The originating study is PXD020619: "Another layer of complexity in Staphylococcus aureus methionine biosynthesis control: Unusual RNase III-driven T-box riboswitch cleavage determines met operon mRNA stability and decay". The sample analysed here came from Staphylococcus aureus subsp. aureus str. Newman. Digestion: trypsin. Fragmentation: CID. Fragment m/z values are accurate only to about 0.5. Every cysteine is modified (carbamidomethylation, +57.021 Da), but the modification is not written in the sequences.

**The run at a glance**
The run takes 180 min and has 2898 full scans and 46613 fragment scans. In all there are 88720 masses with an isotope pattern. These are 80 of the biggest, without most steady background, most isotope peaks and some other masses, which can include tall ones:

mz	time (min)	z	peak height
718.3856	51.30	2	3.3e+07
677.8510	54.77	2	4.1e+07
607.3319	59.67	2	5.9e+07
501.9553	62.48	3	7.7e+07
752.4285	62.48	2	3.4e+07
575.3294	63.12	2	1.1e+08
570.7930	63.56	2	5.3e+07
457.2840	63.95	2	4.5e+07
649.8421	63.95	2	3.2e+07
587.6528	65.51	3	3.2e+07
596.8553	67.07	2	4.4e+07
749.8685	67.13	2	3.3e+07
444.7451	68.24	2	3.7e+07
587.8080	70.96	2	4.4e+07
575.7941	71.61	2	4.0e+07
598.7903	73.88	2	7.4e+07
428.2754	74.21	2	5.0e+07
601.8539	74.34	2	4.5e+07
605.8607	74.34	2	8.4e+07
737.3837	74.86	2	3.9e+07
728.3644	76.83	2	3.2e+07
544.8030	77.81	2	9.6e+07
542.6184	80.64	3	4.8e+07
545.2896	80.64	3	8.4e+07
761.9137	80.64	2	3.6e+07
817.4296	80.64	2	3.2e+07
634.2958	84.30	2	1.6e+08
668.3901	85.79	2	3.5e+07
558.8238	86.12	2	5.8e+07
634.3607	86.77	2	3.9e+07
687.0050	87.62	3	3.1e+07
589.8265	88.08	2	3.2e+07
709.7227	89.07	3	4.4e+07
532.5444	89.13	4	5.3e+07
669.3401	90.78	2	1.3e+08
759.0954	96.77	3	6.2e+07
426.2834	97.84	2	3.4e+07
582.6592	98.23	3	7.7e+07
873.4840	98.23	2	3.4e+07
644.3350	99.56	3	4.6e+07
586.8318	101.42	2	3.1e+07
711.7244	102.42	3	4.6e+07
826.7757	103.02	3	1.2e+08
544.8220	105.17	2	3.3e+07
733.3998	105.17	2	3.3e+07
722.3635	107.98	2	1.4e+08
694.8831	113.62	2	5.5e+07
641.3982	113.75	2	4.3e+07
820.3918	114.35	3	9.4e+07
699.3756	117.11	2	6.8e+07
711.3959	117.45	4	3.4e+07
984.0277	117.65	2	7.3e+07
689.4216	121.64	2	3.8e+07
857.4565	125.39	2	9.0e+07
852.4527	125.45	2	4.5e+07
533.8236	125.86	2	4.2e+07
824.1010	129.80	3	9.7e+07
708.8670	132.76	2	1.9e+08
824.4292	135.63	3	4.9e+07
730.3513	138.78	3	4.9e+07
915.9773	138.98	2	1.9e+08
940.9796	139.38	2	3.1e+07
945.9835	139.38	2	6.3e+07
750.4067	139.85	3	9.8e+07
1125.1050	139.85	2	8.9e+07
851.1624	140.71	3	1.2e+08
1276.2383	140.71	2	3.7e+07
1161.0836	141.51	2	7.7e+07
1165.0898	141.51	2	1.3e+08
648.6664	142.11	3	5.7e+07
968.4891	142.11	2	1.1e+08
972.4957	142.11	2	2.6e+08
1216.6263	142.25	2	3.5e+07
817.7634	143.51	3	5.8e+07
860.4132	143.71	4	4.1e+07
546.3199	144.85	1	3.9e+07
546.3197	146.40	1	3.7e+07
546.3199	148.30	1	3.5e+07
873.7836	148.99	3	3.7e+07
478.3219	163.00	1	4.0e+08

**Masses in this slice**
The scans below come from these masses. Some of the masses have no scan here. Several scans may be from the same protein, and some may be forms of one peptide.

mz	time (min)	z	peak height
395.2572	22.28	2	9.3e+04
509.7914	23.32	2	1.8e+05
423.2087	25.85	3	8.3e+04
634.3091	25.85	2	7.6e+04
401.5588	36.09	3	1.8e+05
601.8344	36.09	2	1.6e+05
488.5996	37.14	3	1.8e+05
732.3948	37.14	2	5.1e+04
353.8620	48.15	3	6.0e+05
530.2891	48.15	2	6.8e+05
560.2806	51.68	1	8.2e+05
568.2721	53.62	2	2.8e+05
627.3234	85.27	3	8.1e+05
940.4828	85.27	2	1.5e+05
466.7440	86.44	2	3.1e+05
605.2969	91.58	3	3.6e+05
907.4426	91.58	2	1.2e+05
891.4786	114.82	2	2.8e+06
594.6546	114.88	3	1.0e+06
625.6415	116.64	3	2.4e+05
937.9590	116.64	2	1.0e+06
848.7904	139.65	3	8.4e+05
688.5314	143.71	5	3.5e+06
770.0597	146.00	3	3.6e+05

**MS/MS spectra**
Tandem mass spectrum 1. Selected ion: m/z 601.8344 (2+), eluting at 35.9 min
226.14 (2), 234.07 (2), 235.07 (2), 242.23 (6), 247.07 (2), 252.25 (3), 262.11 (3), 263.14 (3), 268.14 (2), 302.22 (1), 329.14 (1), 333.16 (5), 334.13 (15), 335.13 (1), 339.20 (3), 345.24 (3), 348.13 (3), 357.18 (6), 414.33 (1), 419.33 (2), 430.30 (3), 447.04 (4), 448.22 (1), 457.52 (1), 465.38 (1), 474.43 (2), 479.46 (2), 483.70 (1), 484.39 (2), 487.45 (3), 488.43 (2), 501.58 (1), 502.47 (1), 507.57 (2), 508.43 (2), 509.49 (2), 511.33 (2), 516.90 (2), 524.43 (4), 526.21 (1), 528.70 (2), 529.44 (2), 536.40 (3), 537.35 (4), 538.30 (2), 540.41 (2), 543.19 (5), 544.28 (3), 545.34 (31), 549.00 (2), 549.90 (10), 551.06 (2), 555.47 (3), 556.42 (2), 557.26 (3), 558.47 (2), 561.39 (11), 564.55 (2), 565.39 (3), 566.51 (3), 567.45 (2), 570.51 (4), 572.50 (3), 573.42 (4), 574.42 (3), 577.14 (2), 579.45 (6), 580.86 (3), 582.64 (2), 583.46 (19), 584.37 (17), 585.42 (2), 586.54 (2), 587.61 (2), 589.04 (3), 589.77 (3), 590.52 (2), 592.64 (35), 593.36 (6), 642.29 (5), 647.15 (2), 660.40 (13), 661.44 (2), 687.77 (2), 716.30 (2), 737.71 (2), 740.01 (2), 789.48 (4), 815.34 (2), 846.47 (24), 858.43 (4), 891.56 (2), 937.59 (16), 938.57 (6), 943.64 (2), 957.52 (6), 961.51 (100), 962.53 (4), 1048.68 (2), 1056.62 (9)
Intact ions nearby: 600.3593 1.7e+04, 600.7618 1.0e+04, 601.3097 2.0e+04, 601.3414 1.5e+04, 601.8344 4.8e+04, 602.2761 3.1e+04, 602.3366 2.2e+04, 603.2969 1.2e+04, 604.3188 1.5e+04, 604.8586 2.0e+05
Proposed peptide: LKDGEVSEVVK
Posterior probability: 99%
Could also be: none close
Peaks accounted for:
242.23 b_2
339.20 b_3-H2O
345.24 y_3
357.18 b_3
545.34 y_10²⁺
561.39 y_5
592.64 p-H2O²⁺
642.29 b_6
660.40 y_6
661.44 y_6 M+1
789.48 y_7
846.47 y_8
858.43 b_8
957.52 b_9
961.51 y_9
962.53 y_9 M+1
1056.62 b_10

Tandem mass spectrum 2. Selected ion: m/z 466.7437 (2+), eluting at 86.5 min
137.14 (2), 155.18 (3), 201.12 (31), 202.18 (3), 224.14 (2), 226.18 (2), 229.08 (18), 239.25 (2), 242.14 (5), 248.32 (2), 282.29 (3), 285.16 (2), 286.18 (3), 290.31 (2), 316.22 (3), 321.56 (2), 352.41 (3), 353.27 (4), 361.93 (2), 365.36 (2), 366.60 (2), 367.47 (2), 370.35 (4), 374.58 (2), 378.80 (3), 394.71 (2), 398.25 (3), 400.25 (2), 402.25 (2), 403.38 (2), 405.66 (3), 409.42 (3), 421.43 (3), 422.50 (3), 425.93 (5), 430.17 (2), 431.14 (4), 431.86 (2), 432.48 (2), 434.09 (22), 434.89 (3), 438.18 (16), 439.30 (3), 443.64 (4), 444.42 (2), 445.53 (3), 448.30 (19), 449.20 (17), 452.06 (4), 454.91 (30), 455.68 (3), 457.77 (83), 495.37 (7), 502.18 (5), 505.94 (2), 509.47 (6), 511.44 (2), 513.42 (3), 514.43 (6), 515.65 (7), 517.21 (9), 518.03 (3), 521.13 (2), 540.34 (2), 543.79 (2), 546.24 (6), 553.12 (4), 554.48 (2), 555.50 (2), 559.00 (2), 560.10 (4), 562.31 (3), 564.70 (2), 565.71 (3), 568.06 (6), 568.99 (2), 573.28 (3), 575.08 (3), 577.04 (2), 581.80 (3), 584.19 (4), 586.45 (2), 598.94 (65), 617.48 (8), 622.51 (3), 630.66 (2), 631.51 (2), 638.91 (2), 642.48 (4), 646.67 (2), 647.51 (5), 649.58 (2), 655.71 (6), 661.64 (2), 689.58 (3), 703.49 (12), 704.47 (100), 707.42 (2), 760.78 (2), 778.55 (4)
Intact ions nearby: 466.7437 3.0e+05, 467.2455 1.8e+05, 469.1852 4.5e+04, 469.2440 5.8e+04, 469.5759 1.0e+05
Proposed peptide: DLSDYIAK[+8.0142]
Posterior probability: 95%
Could also be: none close
Peaks accounted for:
155.18 y_1
201.12 a_2
229.08 b_2
316.22 b_3
431.14 b_4
457.77 p-H2O²⁺
502.18 y_4
617.48 y_5
704.47 y_6

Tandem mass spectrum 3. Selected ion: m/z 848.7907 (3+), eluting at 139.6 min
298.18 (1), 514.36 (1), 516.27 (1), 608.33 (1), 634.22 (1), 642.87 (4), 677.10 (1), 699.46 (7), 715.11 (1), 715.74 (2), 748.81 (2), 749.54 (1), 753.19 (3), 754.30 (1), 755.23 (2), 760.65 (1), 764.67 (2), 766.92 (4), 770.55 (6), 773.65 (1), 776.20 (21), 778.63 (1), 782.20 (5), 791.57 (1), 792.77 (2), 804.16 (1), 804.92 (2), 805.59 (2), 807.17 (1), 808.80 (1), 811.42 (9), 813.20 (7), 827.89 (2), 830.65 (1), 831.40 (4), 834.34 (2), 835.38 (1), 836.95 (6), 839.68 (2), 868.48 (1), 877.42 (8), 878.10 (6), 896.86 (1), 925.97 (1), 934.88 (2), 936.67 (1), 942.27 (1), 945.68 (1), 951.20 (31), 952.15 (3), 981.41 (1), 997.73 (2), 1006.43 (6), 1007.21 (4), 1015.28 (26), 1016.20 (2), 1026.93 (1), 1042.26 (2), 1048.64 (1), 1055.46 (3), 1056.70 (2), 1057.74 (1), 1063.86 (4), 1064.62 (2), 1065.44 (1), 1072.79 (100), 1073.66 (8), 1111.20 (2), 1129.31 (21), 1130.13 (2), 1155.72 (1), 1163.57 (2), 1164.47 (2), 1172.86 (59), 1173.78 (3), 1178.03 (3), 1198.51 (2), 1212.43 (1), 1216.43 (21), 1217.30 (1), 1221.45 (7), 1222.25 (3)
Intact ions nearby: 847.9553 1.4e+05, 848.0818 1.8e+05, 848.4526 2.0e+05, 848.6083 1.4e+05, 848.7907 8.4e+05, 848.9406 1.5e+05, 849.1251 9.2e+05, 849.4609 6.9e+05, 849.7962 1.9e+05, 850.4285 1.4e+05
Proposed peptide: LSSIDQFEQVIEENK[+8.0142]YVFVLK[+8.0142]
Posterior probability: 99%
Could also be: none close
Peaks accounted for:
642.87 y_10²⁺
699.46 y_11²⁺
776.20 y_6 or y_19-H2O³⁺
811.42 y_20³⁺
813.20 y_13²⁺
877.42 y_14²⁺
951.20 y_15²⁺
1015.28 y_16²⁺
1072.79 y_17²⁺
1129.31 y_18²⁺
1172.86 y_19²⁺
1216.43 y_20²⁺

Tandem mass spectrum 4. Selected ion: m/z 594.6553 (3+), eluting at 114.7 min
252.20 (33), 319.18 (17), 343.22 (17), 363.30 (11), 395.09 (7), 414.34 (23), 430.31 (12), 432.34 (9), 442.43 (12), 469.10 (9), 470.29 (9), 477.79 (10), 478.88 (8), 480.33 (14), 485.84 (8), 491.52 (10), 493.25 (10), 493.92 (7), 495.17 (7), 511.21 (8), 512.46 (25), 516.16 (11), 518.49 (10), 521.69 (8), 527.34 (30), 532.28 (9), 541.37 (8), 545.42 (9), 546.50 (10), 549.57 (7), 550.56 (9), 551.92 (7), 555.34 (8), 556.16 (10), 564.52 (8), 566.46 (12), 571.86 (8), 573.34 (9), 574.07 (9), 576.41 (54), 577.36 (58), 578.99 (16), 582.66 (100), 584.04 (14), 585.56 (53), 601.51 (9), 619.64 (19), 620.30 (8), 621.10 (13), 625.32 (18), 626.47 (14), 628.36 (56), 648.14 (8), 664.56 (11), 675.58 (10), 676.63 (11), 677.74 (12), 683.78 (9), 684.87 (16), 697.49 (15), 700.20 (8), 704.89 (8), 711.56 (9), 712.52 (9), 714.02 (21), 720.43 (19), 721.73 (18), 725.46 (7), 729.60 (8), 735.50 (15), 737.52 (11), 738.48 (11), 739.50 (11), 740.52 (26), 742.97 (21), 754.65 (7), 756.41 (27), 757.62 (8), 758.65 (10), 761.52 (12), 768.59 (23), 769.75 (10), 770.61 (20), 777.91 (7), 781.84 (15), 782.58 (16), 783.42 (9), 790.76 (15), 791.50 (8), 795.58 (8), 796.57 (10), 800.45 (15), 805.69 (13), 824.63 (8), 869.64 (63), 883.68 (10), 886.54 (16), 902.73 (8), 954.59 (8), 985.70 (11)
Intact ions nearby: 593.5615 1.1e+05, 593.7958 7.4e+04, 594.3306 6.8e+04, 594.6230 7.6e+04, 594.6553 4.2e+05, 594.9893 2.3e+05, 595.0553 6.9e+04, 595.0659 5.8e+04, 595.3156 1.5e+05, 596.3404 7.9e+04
Proposed peptide: SNSQAIQAIENVLATSK[+8.0142]
Posterior probability: 99%
Could also be: none close
Peaks accounted for:
343.22 y_3
414.34 y_4
470.29 b_5-H2O
527.34 y_5
578.99 b_11²⁺
626.47 y_6
628.36 b_12²⁺
648.14 y_12²⁺
720.43 b_14²⁺
740.52 y_7
800.45 b_8
869.64 y_8

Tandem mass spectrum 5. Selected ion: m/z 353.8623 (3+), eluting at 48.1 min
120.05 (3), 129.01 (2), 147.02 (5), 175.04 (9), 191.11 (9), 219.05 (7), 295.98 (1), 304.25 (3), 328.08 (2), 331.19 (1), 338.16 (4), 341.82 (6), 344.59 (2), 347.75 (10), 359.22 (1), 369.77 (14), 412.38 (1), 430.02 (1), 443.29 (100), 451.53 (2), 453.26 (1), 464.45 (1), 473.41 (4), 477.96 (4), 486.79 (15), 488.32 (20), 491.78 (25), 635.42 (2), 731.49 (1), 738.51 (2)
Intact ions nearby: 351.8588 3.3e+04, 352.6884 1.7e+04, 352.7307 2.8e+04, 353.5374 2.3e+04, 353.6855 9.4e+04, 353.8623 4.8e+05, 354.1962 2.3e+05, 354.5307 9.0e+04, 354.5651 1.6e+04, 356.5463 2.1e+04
Proposed peptide: SSFGYHIIK[+8.0142]
Posterior probability: 99%
Could also be: none close
Peaks accounted for:
120.05 immonium F
147.02 a_2
175.04 b_2
191.11 y_3²⁺
304.25 b_3-H2O
369.77 y_6²⁺
443.29 y_7²⁺
477.96 y_8-H2O²⁺
486.79 y_8²⁺
738.51 y_6

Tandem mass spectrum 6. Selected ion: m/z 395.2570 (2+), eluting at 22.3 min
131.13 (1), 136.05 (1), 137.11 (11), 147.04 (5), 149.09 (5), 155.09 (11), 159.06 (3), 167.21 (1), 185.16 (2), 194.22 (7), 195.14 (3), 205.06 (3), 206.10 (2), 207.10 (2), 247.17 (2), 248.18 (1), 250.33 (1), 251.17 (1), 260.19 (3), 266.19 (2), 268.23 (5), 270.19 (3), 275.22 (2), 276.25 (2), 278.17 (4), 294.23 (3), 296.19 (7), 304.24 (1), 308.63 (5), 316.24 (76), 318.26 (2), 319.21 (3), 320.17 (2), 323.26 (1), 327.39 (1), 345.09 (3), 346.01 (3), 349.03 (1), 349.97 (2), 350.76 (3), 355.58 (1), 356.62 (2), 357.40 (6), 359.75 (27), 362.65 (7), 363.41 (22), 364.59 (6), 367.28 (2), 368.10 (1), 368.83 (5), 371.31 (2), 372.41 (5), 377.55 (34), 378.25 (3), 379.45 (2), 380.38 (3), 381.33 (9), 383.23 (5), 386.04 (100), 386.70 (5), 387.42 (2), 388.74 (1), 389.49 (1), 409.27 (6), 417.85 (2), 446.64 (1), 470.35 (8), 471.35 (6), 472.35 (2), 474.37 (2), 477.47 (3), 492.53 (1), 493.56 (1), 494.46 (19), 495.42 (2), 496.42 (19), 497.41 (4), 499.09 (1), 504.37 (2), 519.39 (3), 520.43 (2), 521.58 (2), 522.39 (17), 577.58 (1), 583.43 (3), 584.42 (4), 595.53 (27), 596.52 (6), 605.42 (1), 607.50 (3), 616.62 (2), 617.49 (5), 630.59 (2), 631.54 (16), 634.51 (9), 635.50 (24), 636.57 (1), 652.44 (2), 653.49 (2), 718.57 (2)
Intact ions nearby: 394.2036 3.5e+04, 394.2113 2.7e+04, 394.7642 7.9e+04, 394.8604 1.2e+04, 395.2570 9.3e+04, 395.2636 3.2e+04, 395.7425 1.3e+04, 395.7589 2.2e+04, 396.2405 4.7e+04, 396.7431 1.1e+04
Proposed peptide: ASHILIK[+8.0142]
Posterior probability: 99%
Could also be: none close
Peaks accounted for:
137.11 y_1-H2O
155.09 y_1
159.06 b_2
278.17 b_3-H2O
296.19 b_3
316.24 y_5²⁺
359.75 y_6²⁺
363.41 y_3-H2O
364.59 y_3-H2O M+1
381.33 y_3
386.04 p-H2O²⁺
409.27 b_4
494.46 y_4
495.42 y_4 M+1
504.37 b_5-H2O
522.39 b_5
617.49 b_6-H2O
631.54 y_5
635.50 b_6
636.57 b_6 M+1
718.57 y_6

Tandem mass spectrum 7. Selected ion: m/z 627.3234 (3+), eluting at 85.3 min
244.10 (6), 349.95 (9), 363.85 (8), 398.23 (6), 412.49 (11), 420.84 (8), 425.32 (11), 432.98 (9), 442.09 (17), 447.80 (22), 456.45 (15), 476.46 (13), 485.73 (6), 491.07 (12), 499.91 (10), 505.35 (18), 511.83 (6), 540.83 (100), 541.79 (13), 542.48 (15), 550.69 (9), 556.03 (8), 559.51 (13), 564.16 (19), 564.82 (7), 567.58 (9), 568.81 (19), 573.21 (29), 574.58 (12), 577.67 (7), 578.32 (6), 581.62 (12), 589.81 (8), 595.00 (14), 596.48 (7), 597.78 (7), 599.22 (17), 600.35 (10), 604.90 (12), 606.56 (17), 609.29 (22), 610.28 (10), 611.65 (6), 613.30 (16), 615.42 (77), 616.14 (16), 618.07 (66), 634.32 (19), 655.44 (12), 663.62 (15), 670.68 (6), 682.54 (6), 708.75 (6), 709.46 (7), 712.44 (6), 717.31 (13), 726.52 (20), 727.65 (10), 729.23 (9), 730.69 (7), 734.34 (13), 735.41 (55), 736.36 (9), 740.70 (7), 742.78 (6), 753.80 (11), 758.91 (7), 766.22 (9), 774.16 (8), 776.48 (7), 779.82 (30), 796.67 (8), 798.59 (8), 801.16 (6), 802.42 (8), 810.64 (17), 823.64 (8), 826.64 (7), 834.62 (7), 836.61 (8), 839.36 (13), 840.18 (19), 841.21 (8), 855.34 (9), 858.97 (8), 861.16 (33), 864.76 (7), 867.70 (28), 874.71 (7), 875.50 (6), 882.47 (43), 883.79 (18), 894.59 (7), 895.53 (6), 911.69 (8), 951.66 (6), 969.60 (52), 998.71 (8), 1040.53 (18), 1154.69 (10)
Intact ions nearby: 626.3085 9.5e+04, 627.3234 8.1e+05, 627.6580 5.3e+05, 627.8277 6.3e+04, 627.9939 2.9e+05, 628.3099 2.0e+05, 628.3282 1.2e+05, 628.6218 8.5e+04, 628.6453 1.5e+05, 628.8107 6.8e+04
Proposed peptide: IGKDQIANASFTEMLNK
Posterior probability: 99%
Could also be: none close
Peaks accounted for:
363.85 b_7²⁺
420.84 b_8²⁺
456.45 b_9²⁺
499.91 b_10²⁺
505.35 y_4
542.48 b_5
613.30 y_11²⁺
634.32 y_5
655.44 b_6
709.46 b_7-NH3
726.52 b_7
727.65 b_7 M+1
735.41 y_6
736.36 y_6 M+1
753.80 b_14²⁺
810.64 b_15²⁺
867.70 b_16²⁺
882.47 y_7
969.60 y_8
998.71 b_10
1040.53 y_9
1154.69 y_10

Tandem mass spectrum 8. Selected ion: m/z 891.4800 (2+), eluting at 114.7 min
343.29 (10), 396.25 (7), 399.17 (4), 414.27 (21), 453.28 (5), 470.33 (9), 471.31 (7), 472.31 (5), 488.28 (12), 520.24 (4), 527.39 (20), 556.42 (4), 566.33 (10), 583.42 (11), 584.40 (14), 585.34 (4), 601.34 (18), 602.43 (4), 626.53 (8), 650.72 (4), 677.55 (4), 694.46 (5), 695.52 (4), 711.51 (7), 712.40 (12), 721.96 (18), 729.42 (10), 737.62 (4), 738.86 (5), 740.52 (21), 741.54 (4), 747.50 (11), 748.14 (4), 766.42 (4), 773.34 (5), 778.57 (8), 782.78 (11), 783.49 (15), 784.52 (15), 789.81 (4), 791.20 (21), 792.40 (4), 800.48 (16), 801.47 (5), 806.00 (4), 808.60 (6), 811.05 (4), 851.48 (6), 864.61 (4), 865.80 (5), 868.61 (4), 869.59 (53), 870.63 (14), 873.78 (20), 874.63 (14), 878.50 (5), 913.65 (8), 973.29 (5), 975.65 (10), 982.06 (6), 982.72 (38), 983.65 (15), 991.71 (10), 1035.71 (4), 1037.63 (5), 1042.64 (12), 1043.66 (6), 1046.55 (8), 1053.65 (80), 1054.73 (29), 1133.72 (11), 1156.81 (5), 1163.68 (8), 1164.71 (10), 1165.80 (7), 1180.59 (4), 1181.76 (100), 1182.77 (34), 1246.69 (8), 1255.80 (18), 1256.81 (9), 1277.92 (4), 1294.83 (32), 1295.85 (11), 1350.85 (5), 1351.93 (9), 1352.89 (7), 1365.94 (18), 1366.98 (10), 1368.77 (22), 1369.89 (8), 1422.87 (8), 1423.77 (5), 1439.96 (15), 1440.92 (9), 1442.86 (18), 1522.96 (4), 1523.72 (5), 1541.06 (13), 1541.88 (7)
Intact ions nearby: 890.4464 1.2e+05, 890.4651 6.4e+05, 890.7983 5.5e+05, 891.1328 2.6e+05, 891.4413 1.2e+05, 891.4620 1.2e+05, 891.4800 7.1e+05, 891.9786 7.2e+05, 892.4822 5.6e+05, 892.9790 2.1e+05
The same neutral mass as scan 4, at another charge and at about the same time. Shared peaks include scan 4's b_8, y_3, y_4, y_5, y_6, y_7 and y_8.
Proposed peptide: SNSQAIQAIENVLATSK[+8.0142]
Posterior probability: 99%
Could also be: none close
Peaks accounted for:
343.29 y_3
396.25 y_4-H2O
399.17 b_4-H2O
414.27 y_4
470.33 b_5-H2O
488.28 b_5
527.39 y_5
583.42 b_6-H2O
584.40 b_6-NH3
585.34 b_6-NH3 M+1
601.34 b_6
602.43 b_6 M+1
626.53 y_6
711.51 b_7-H2O
712.40 b_7-NH3
729.42 b_7
740.52 y_7
741.54 y_7 M+1
747.50 y_14²⁺
783.49 b_8-NH3
791.20 y_15²⁺
800.48 b_8
801.47 b_8 M+1
851.48 y_8-H2O
869.59 y_8
870.63 y_8 M+1
913.65 b_9
982.72 y_9
983.65 y_9 M+1
1035.71 y_10-H2O
1042.64 b_10
1043.66 b_10 M+1
1053.65 y_10
1054.73 y_10 M+1
1164.71 y_11-NH3
1165.80 y_11-NH3 M+1
1181.76 y_11
1182.77 y_11 M+1
1255.80 b_12
1256.81 b_12 M+1
1294.83 y_12
1295.85 y_12 M+1
1350.85 b_13-H2O
1365.94 y_13
1366.98 y_13 M+1
1368.77 b_13
1369.89 b_13 M+1
1422.87 b_14-NH3
1423.77 b_14-NH3 M+1
1439.96 b_14
1440.92 b_14 M+1
1522.96 b_15-H2O

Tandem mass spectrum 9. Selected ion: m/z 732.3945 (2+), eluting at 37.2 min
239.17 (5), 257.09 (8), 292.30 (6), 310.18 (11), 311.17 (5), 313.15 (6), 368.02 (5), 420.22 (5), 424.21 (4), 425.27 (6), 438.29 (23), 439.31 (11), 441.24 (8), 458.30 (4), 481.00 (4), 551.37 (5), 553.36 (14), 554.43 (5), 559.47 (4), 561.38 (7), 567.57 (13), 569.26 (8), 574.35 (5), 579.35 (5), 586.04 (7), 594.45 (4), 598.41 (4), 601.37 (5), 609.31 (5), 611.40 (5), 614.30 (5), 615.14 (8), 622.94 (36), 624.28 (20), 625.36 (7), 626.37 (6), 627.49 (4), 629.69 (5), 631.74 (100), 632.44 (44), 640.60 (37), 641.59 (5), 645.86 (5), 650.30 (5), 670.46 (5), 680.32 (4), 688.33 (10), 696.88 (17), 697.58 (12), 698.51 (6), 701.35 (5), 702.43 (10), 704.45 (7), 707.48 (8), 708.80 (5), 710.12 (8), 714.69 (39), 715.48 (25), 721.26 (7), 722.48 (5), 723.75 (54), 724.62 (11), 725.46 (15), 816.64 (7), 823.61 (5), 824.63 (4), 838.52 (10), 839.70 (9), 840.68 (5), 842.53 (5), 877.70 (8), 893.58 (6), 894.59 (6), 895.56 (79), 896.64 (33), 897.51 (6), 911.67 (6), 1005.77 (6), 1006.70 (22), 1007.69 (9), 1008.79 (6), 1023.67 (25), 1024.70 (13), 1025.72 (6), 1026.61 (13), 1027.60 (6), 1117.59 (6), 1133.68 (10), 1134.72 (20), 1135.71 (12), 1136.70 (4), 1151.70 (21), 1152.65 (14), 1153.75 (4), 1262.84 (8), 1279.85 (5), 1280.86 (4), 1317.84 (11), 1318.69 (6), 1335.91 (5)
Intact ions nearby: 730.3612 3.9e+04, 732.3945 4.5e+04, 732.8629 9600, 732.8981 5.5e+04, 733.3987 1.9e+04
Proposed peptide: ALQQQGLTADKYK
Posterior probability: 99%
Could also be: none close
Peaks accounted for:
292.30 y_2-H2O
310.18 y_2
424.21 b_4-NH3
438.29 y_3
441.24 b_4
551.37 b_5-H2O
553.36 y_4
554.43 y_4 M+1
567.57 y_10-H2O²⁺
569.26 b_5
598.41 a_6
609.31 b_6-NH3
624.28 y_5
625.36 y_5 M+1
640.60 y_11²⁺
696.88 y_12²⁺
707.48 y_6-H2O
723.75 p-H2O²⁺
725.46 y_6
838.52 y_7
893.58 b_9-H2O
895.56 y_8
896.64 y_8 M+1
911.67 b_9
1023.67 y_9
1024.70 y_9 M+1
1026.61 b_10
1027.60 b_10 M+1
1133.68 y_10-H2O
1134.72 y_10-NH3
1135.71 y_10-NH3 M+1
1151.70 y_10
1152.65 y_10 M+1
1279.85 y_11
1280.86 y_11 M+1
1317.84 b_12
1318.69 b_12 M+1

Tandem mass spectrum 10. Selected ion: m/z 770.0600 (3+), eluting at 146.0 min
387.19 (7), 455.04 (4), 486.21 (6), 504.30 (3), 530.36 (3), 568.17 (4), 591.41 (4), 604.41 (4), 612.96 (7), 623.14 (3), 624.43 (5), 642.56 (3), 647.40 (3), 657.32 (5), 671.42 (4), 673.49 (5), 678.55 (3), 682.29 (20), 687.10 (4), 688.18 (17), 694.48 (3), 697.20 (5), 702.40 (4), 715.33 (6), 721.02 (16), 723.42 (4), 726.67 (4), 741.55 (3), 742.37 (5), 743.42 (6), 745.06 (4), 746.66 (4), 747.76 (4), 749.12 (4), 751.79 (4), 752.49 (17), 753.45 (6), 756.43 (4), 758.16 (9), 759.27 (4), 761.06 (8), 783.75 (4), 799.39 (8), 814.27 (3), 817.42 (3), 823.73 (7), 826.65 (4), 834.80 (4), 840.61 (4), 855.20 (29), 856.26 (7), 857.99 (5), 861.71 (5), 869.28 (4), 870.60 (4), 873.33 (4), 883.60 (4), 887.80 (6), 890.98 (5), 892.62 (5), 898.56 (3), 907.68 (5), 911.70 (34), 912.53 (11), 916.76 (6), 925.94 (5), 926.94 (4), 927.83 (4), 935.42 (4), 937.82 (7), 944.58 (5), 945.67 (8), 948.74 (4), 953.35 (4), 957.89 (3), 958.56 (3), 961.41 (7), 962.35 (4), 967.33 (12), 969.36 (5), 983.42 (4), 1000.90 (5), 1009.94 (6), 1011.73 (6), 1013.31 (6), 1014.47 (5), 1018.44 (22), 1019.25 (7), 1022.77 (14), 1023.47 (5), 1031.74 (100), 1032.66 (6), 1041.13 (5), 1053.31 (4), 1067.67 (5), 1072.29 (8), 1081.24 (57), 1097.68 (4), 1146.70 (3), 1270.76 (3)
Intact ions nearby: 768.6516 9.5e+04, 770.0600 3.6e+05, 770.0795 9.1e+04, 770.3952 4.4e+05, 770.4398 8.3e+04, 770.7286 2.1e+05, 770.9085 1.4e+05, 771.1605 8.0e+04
Proposed peptide: SSFGYHIIK[+8.0142]ADK[+8.0142]PTDFNSEK[+8.0142]
Posterior probability: 95%
Could also be: none close
Peaks accounted for:
682.29 b_12²⁺
1081.24 y_9

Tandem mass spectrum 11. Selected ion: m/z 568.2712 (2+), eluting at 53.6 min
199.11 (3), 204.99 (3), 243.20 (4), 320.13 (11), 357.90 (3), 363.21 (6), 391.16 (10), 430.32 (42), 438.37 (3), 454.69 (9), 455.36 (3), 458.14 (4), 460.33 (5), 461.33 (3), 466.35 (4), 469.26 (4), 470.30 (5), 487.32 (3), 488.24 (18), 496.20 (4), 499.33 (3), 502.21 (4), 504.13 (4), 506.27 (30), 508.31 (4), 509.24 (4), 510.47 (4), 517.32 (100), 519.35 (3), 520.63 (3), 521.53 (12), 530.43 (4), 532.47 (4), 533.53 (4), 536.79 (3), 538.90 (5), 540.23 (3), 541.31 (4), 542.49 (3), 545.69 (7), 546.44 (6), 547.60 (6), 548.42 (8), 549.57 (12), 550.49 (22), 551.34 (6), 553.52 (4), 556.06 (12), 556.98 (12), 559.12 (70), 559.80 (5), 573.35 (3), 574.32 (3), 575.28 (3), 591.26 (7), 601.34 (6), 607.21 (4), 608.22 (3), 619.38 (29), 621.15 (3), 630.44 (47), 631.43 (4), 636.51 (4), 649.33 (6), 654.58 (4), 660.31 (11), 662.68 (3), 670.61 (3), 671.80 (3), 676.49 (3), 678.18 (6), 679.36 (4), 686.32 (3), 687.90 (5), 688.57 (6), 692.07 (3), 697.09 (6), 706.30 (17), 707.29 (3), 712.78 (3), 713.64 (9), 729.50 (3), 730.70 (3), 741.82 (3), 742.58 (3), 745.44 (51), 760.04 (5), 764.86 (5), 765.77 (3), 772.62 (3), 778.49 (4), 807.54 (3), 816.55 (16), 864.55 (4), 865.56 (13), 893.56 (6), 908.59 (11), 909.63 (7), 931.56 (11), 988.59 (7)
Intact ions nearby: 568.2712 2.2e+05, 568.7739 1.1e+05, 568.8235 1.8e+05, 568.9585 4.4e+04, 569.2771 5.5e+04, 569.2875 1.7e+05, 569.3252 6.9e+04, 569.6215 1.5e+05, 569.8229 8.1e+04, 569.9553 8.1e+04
Proposed peptide: FGDADISPGTR
Posterior probability: 99%
Could also be: none close
Peaks accounted for:
320.13 b_3
363.21 a_4
391.16 b_4
430.32 y_4
488.24 b_5-H2O
499.33 y_5-H2O
506.27 b_5
517.32 y_5
559.12 p-H2O²⁺
601.34 b_6-H2O
619.38 b_6
630.44 y_6
631.43 y_6 M+1
706.30 b_7
707.29 b_7 M+1
745.44 y_7
816.55 y_8
931.56 y_9
988.59 y_10

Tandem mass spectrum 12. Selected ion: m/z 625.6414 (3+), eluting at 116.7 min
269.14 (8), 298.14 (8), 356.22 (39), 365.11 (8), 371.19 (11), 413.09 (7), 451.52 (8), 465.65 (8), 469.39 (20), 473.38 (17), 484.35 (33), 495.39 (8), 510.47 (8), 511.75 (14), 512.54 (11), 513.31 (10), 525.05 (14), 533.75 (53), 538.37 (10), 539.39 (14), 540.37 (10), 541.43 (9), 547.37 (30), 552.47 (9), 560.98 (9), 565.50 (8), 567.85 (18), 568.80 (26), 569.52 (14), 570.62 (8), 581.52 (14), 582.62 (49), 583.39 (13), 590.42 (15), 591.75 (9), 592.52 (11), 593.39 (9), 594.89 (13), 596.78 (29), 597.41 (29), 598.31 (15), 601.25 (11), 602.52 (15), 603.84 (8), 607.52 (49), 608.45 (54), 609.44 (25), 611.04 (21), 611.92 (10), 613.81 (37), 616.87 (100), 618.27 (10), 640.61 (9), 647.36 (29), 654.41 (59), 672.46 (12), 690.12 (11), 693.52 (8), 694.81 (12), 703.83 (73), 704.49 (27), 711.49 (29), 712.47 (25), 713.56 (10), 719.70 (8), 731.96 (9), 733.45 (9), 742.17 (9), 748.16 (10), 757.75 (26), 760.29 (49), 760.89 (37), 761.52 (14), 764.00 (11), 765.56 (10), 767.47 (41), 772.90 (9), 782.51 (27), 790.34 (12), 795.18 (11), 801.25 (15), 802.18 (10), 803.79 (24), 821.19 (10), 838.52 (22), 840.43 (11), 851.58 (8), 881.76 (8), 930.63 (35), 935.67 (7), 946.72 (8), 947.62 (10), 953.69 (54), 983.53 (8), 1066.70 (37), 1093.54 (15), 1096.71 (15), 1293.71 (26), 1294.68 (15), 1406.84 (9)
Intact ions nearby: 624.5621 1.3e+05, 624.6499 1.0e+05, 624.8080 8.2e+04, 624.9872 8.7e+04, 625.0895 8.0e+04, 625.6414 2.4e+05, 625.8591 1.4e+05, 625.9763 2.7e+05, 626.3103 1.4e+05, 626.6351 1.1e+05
Proposed peptide: TPTDSGLEEYAEILSNK[+8.0142]
Posterior probability: 99%
Could also be: none close
Peaks accounted for:
269.14 y_2
356.22 y_3
465.65 b_9²⁺
469.39 y_4
473.38 y_8²⁺
484.35 b_5-H2O
547.37 b_10²⁺
582.62 y_5 or b_11²⁺
602.52 y_10²⁺
647.36 b_12²⁺
654.41 b_7-H2O
672.46 b_7
693.52 y_6-H2O
703.83 b_13²⁺
711.49 y_6
760.29 b_14²⁺
782.51 y_7
1093.54 b_10
1293.71 b_12
1294.68 b_12 M+1

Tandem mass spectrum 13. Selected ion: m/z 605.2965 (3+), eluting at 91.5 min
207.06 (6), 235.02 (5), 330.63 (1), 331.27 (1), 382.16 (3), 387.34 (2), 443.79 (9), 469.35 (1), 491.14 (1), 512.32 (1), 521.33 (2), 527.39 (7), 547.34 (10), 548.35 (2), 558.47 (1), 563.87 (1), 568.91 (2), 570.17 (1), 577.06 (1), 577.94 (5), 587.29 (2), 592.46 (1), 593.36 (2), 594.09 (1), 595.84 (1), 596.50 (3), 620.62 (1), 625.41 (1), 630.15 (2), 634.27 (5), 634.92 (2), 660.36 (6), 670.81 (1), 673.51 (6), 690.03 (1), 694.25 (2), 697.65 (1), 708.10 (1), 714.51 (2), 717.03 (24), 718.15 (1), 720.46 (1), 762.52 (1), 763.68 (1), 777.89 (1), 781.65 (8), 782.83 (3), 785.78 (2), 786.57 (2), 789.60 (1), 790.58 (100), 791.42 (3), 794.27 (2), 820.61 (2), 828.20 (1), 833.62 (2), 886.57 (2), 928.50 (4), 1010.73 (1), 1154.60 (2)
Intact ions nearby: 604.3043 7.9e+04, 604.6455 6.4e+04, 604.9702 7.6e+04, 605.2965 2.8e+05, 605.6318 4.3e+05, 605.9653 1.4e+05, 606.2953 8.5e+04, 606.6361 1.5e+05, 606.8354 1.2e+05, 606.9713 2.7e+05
Proposed peptide: SFFSSKEDPELCVLR
Posterior probability: 99%
Could also be: none close
Peaks accounted for:
207.06 a_2
235.02 b_2
382.16 b_3
443.79 y_7²⁺
527.39 y_13³⁺
547.34 y_4
548.35 y_4 M+1
577.94 b_10²⁺
634.27 b_11²⁺
660.36 y_5
673.51 y_11²⁺
714.51 b_12²⁺
717.03 y_12²⁺
790.58 y_13²⁺
820.61 b_14²⁺
928.50 b_8

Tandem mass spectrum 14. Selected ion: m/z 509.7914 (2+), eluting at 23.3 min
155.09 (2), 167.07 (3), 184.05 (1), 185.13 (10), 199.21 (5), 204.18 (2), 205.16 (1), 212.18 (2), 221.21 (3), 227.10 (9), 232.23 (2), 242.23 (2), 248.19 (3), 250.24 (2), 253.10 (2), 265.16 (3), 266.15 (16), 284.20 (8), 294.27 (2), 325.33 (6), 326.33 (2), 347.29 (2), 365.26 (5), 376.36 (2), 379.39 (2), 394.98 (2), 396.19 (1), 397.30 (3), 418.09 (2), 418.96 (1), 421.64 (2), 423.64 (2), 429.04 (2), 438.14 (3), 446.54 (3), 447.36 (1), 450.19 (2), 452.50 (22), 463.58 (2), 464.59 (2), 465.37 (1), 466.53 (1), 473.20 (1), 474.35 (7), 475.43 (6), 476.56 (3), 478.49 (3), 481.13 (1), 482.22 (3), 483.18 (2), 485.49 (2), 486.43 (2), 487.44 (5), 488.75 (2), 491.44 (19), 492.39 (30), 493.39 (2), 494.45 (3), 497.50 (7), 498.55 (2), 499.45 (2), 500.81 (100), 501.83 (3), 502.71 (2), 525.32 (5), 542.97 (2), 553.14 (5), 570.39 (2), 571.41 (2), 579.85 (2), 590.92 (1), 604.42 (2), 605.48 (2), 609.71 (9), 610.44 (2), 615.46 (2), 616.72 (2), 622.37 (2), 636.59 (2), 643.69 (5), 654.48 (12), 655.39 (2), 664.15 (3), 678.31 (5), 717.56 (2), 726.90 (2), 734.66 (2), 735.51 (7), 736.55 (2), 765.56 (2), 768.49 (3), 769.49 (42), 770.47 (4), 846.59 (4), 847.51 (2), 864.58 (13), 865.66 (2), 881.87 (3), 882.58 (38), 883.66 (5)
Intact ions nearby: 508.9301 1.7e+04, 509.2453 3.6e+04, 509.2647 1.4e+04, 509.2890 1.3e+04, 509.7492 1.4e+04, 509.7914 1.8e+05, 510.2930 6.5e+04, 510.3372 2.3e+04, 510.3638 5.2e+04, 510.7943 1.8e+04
Proposed peptide: K[+8.0142]IDEQIEK[+8.0142]
Posterior probability: 99%
Could also be: none close
Peaks accounted for:
284.20 y_2
347.29 b_3-H2O
365.26 b_3
379.39 y_3-H2O
397.30 y_3
494.45 b_4
500.81 p-H2O²⁺
525.32 y_4
604.42 b_5-H2O
654.48 y_5
655.39 y_5 M+1
735.51 b_6
736.55 b_6 M+1
769.49 y_6
770.47 y_6 M+1
846.59 b_7-H2O
864.58 b_7
865.66 b_7 M+1
882.58 y_7
883.66 y_7 M+1

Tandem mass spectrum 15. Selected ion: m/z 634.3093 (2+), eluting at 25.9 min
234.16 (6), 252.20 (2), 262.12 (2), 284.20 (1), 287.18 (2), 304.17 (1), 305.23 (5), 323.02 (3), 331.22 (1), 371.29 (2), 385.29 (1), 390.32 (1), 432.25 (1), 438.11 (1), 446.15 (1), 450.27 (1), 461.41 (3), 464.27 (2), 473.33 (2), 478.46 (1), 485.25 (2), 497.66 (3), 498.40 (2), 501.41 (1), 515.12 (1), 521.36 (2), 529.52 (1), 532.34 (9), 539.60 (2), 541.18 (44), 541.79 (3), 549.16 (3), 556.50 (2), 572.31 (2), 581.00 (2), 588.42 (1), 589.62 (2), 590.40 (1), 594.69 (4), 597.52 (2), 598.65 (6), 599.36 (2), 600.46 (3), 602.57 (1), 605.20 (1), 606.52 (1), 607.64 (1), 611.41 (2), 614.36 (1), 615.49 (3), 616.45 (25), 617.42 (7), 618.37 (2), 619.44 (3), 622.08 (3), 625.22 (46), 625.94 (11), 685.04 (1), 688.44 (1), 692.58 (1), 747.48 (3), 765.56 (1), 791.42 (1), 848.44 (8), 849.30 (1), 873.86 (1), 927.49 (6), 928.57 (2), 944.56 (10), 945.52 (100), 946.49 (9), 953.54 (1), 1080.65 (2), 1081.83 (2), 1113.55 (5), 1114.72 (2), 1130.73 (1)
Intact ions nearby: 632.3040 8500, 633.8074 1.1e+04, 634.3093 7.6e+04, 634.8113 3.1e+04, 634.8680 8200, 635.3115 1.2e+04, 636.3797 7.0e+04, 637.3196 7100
Proposed peptide: ADK[+8.0142]PTDFNSEK[+8.0142]
Posterior probability: 99%
Could also be: none close
Peaks accounted for:
305.23 b_3-H2O
371.29 y_3
473.33 y_8²⁺
485.25 y_4
532.34 y_9-H2O²⁺
541.18 y_9²⁺
619.44 b_6-NH3
625.22 p-H2O²⁺
747.48 y_6
848.44 y_7
849.30 y_7 M+1
927.49 y_8-H2O
928.57 y_8-H2O M+1
945.52 y_8
946.49 y_8 M+1
1113.55 b_10
1114.72 b_10 M+1

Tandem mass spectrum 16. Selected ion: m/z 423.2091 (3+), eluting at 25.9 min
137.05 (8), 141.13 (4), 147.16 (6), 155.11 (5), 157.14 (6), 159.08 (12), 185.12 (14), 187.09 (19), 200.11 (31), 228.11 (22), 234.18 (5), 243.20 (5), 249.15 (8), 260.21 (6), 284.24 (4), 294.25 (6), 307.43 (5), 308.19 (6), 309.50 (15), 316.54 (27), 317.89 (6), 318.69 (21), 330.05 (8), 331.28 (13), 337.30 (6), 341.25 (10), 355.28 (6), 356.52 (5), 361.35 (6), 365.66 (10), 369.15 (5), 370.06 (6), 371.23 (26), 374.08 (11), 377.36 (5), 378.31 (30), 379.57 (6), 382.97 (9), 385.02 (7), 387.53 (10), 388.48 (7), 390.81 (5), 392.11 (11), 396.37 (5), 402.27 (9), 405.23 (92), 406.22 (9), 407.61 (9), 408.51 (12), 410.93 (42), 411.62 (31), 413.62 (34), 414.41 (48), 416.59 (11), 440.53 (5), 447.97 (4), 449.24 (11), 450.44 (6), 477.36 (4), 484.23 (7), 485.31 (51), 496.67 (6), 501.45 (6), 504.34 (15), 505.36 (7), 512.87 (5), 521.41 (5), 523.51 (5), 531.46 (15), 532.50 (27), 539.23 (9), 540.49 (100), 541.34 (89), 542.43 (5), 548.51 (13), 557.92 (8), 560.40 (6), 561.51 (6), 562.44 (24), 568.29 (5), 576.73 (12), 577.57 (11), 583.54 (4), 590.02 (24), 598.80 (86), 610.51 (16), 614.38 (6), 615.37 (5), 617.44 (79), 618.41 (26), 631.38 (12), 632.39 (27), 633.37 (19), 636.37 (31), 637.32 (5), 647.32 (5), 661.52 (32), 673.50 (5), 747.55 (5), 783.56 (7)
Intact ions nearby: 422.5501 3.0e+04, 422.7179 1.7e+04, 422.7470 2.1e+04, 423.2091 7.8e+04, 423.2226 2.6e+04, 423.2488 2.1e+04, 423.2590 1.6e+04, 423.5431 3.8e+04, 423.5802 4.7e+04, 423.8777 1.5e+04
Proposed peptide: ADK[+8.0142]PTDFNSEK[+8.0142]
Posterior probability: 99%
Could also be: none close
Peaks accounted for:
155.11 y_1
159.08 a_2
187.09 b_2
284.24 y_2
318.69 b_6²⁺
371.23 y_3
402.27 b_4-H2O
449.24 b_8²⁺
485.31 y_4
521.41 b_5
598.80 y_10²⁺
632.39 y_5
636.37 b_6
637.32 b_6 M+1

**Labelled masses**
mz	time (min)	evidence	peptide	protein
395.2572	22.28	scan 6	ASHILIK[+8.0142]	prsA
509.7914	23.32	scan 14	K[+8.0142]IDEQIEK[+8.0142]	prsA
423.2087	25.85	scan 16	ADK[+8.0142]PTDFNSEK[+8.0142]	prsA
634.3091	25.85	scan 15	ADK[+8.0142]PTDFNSEK[+8.0142]	prsA
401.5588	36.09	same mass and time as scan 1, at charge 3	LKDGEVSEVVK	prsA
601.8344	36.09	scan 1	LKDGEVSEVVK	prsA
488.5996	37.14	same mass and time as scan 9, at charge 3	ALQQQGLTADKYK	prsA
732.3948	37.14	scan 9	ALQQQGLTADKYK	prsA
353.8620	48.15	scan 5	SSFGYHIIK[+8.0142]	prsA
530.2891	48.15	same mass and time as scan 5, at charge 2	SSFGYHIIK[+8.0142]	prsA
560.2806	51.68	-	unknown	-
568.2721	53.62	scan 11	FGDADISPGTR	Uncharacterized protein (A0A0H3KGE4)
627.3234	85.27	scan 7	IGKDQIANASFTEMLNK	prsA
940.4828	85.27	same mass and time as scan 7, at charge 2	IGKDQIANASFTEMLNK	prsA
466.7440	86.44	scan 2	DLSDYIAK[+8.0142]	Uncharacterized protein (A0A0H3K7K9)
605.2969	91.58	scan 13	SFFSSKEDPELCVLR	Pyridoxamine 5'-phosphate oxidase N-terminal domain-containing protein (A0A0H3KET0)
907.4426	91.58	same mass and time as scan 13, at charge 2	SFFSSKEDPELCVLR	Pyridoxamine 5'-phosphate oxidase N-terminal domain-containing protein (A0A0H3KET0)
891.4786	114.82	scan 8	SNSQAIQAIENVLATSK[+8.0142]	Pyridoxamine 5'-phosphate oxidase N-terminal domain-containing protein (A0A0H3KET0)
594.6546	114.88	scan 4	SNSQAIQAIENVLATSK[+8.0142]	Pyridoxamine 5'-phosphate oxidase N-terminal domain-containing protein (A0A0H3KET0)
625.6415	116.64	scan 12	TPTDSGLEEYAEILSNK[+8.0142]	Uncharacterized protein (A0A0H3KGE4)
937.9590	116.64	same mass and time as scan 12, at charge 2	TPTDSGLEEYAEILSNK[+8.0142]	Uncharacterized protein (A0A0H3KGE4)
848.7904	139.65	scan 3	LSSIDQFEQVIEENK[+8.0142]YVFVLK[+8.0142]	Uncharacterized protein (A0A0H3K7K9)
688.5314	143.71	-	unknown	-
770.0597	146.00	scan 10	SSFGYHIIK[+8.0142]ADK[+8.0142]PTDFNSEK[+8.0142]	prsA

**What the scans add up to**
- Scans 1, 5, 6, 7, 9, 10, 14, 15 and 16: 8 peptides of Foldase protein PrsA (prsA, A6QI23). These scans cover residues 50-66, 80-87, 101-113, 144-150 and 223-253 of its 320 residues.
- Scans 2 and 3: 2 peptides of Uncharacterized protein (NWMN_0710, A0A0H3K7K9). These scans cover residues 5-25 and 61-68 of its 106 residues.
- Scans 4, 8 and 13: 2 peptides of Pyridoxamine 5'-phosphate oxidase N-terminal domain-containing protein (NWMN_2282, A0A0H3KET0). These scans cover residues 2-18 and 104-118 of its 140 residues.
- Scans 11 and 12: 2 peptides of Uncharacterized protein (NWMN_1324, A0A0H3KGE4). These scans cover residues 39-49 and 72-88 of its 269 residues.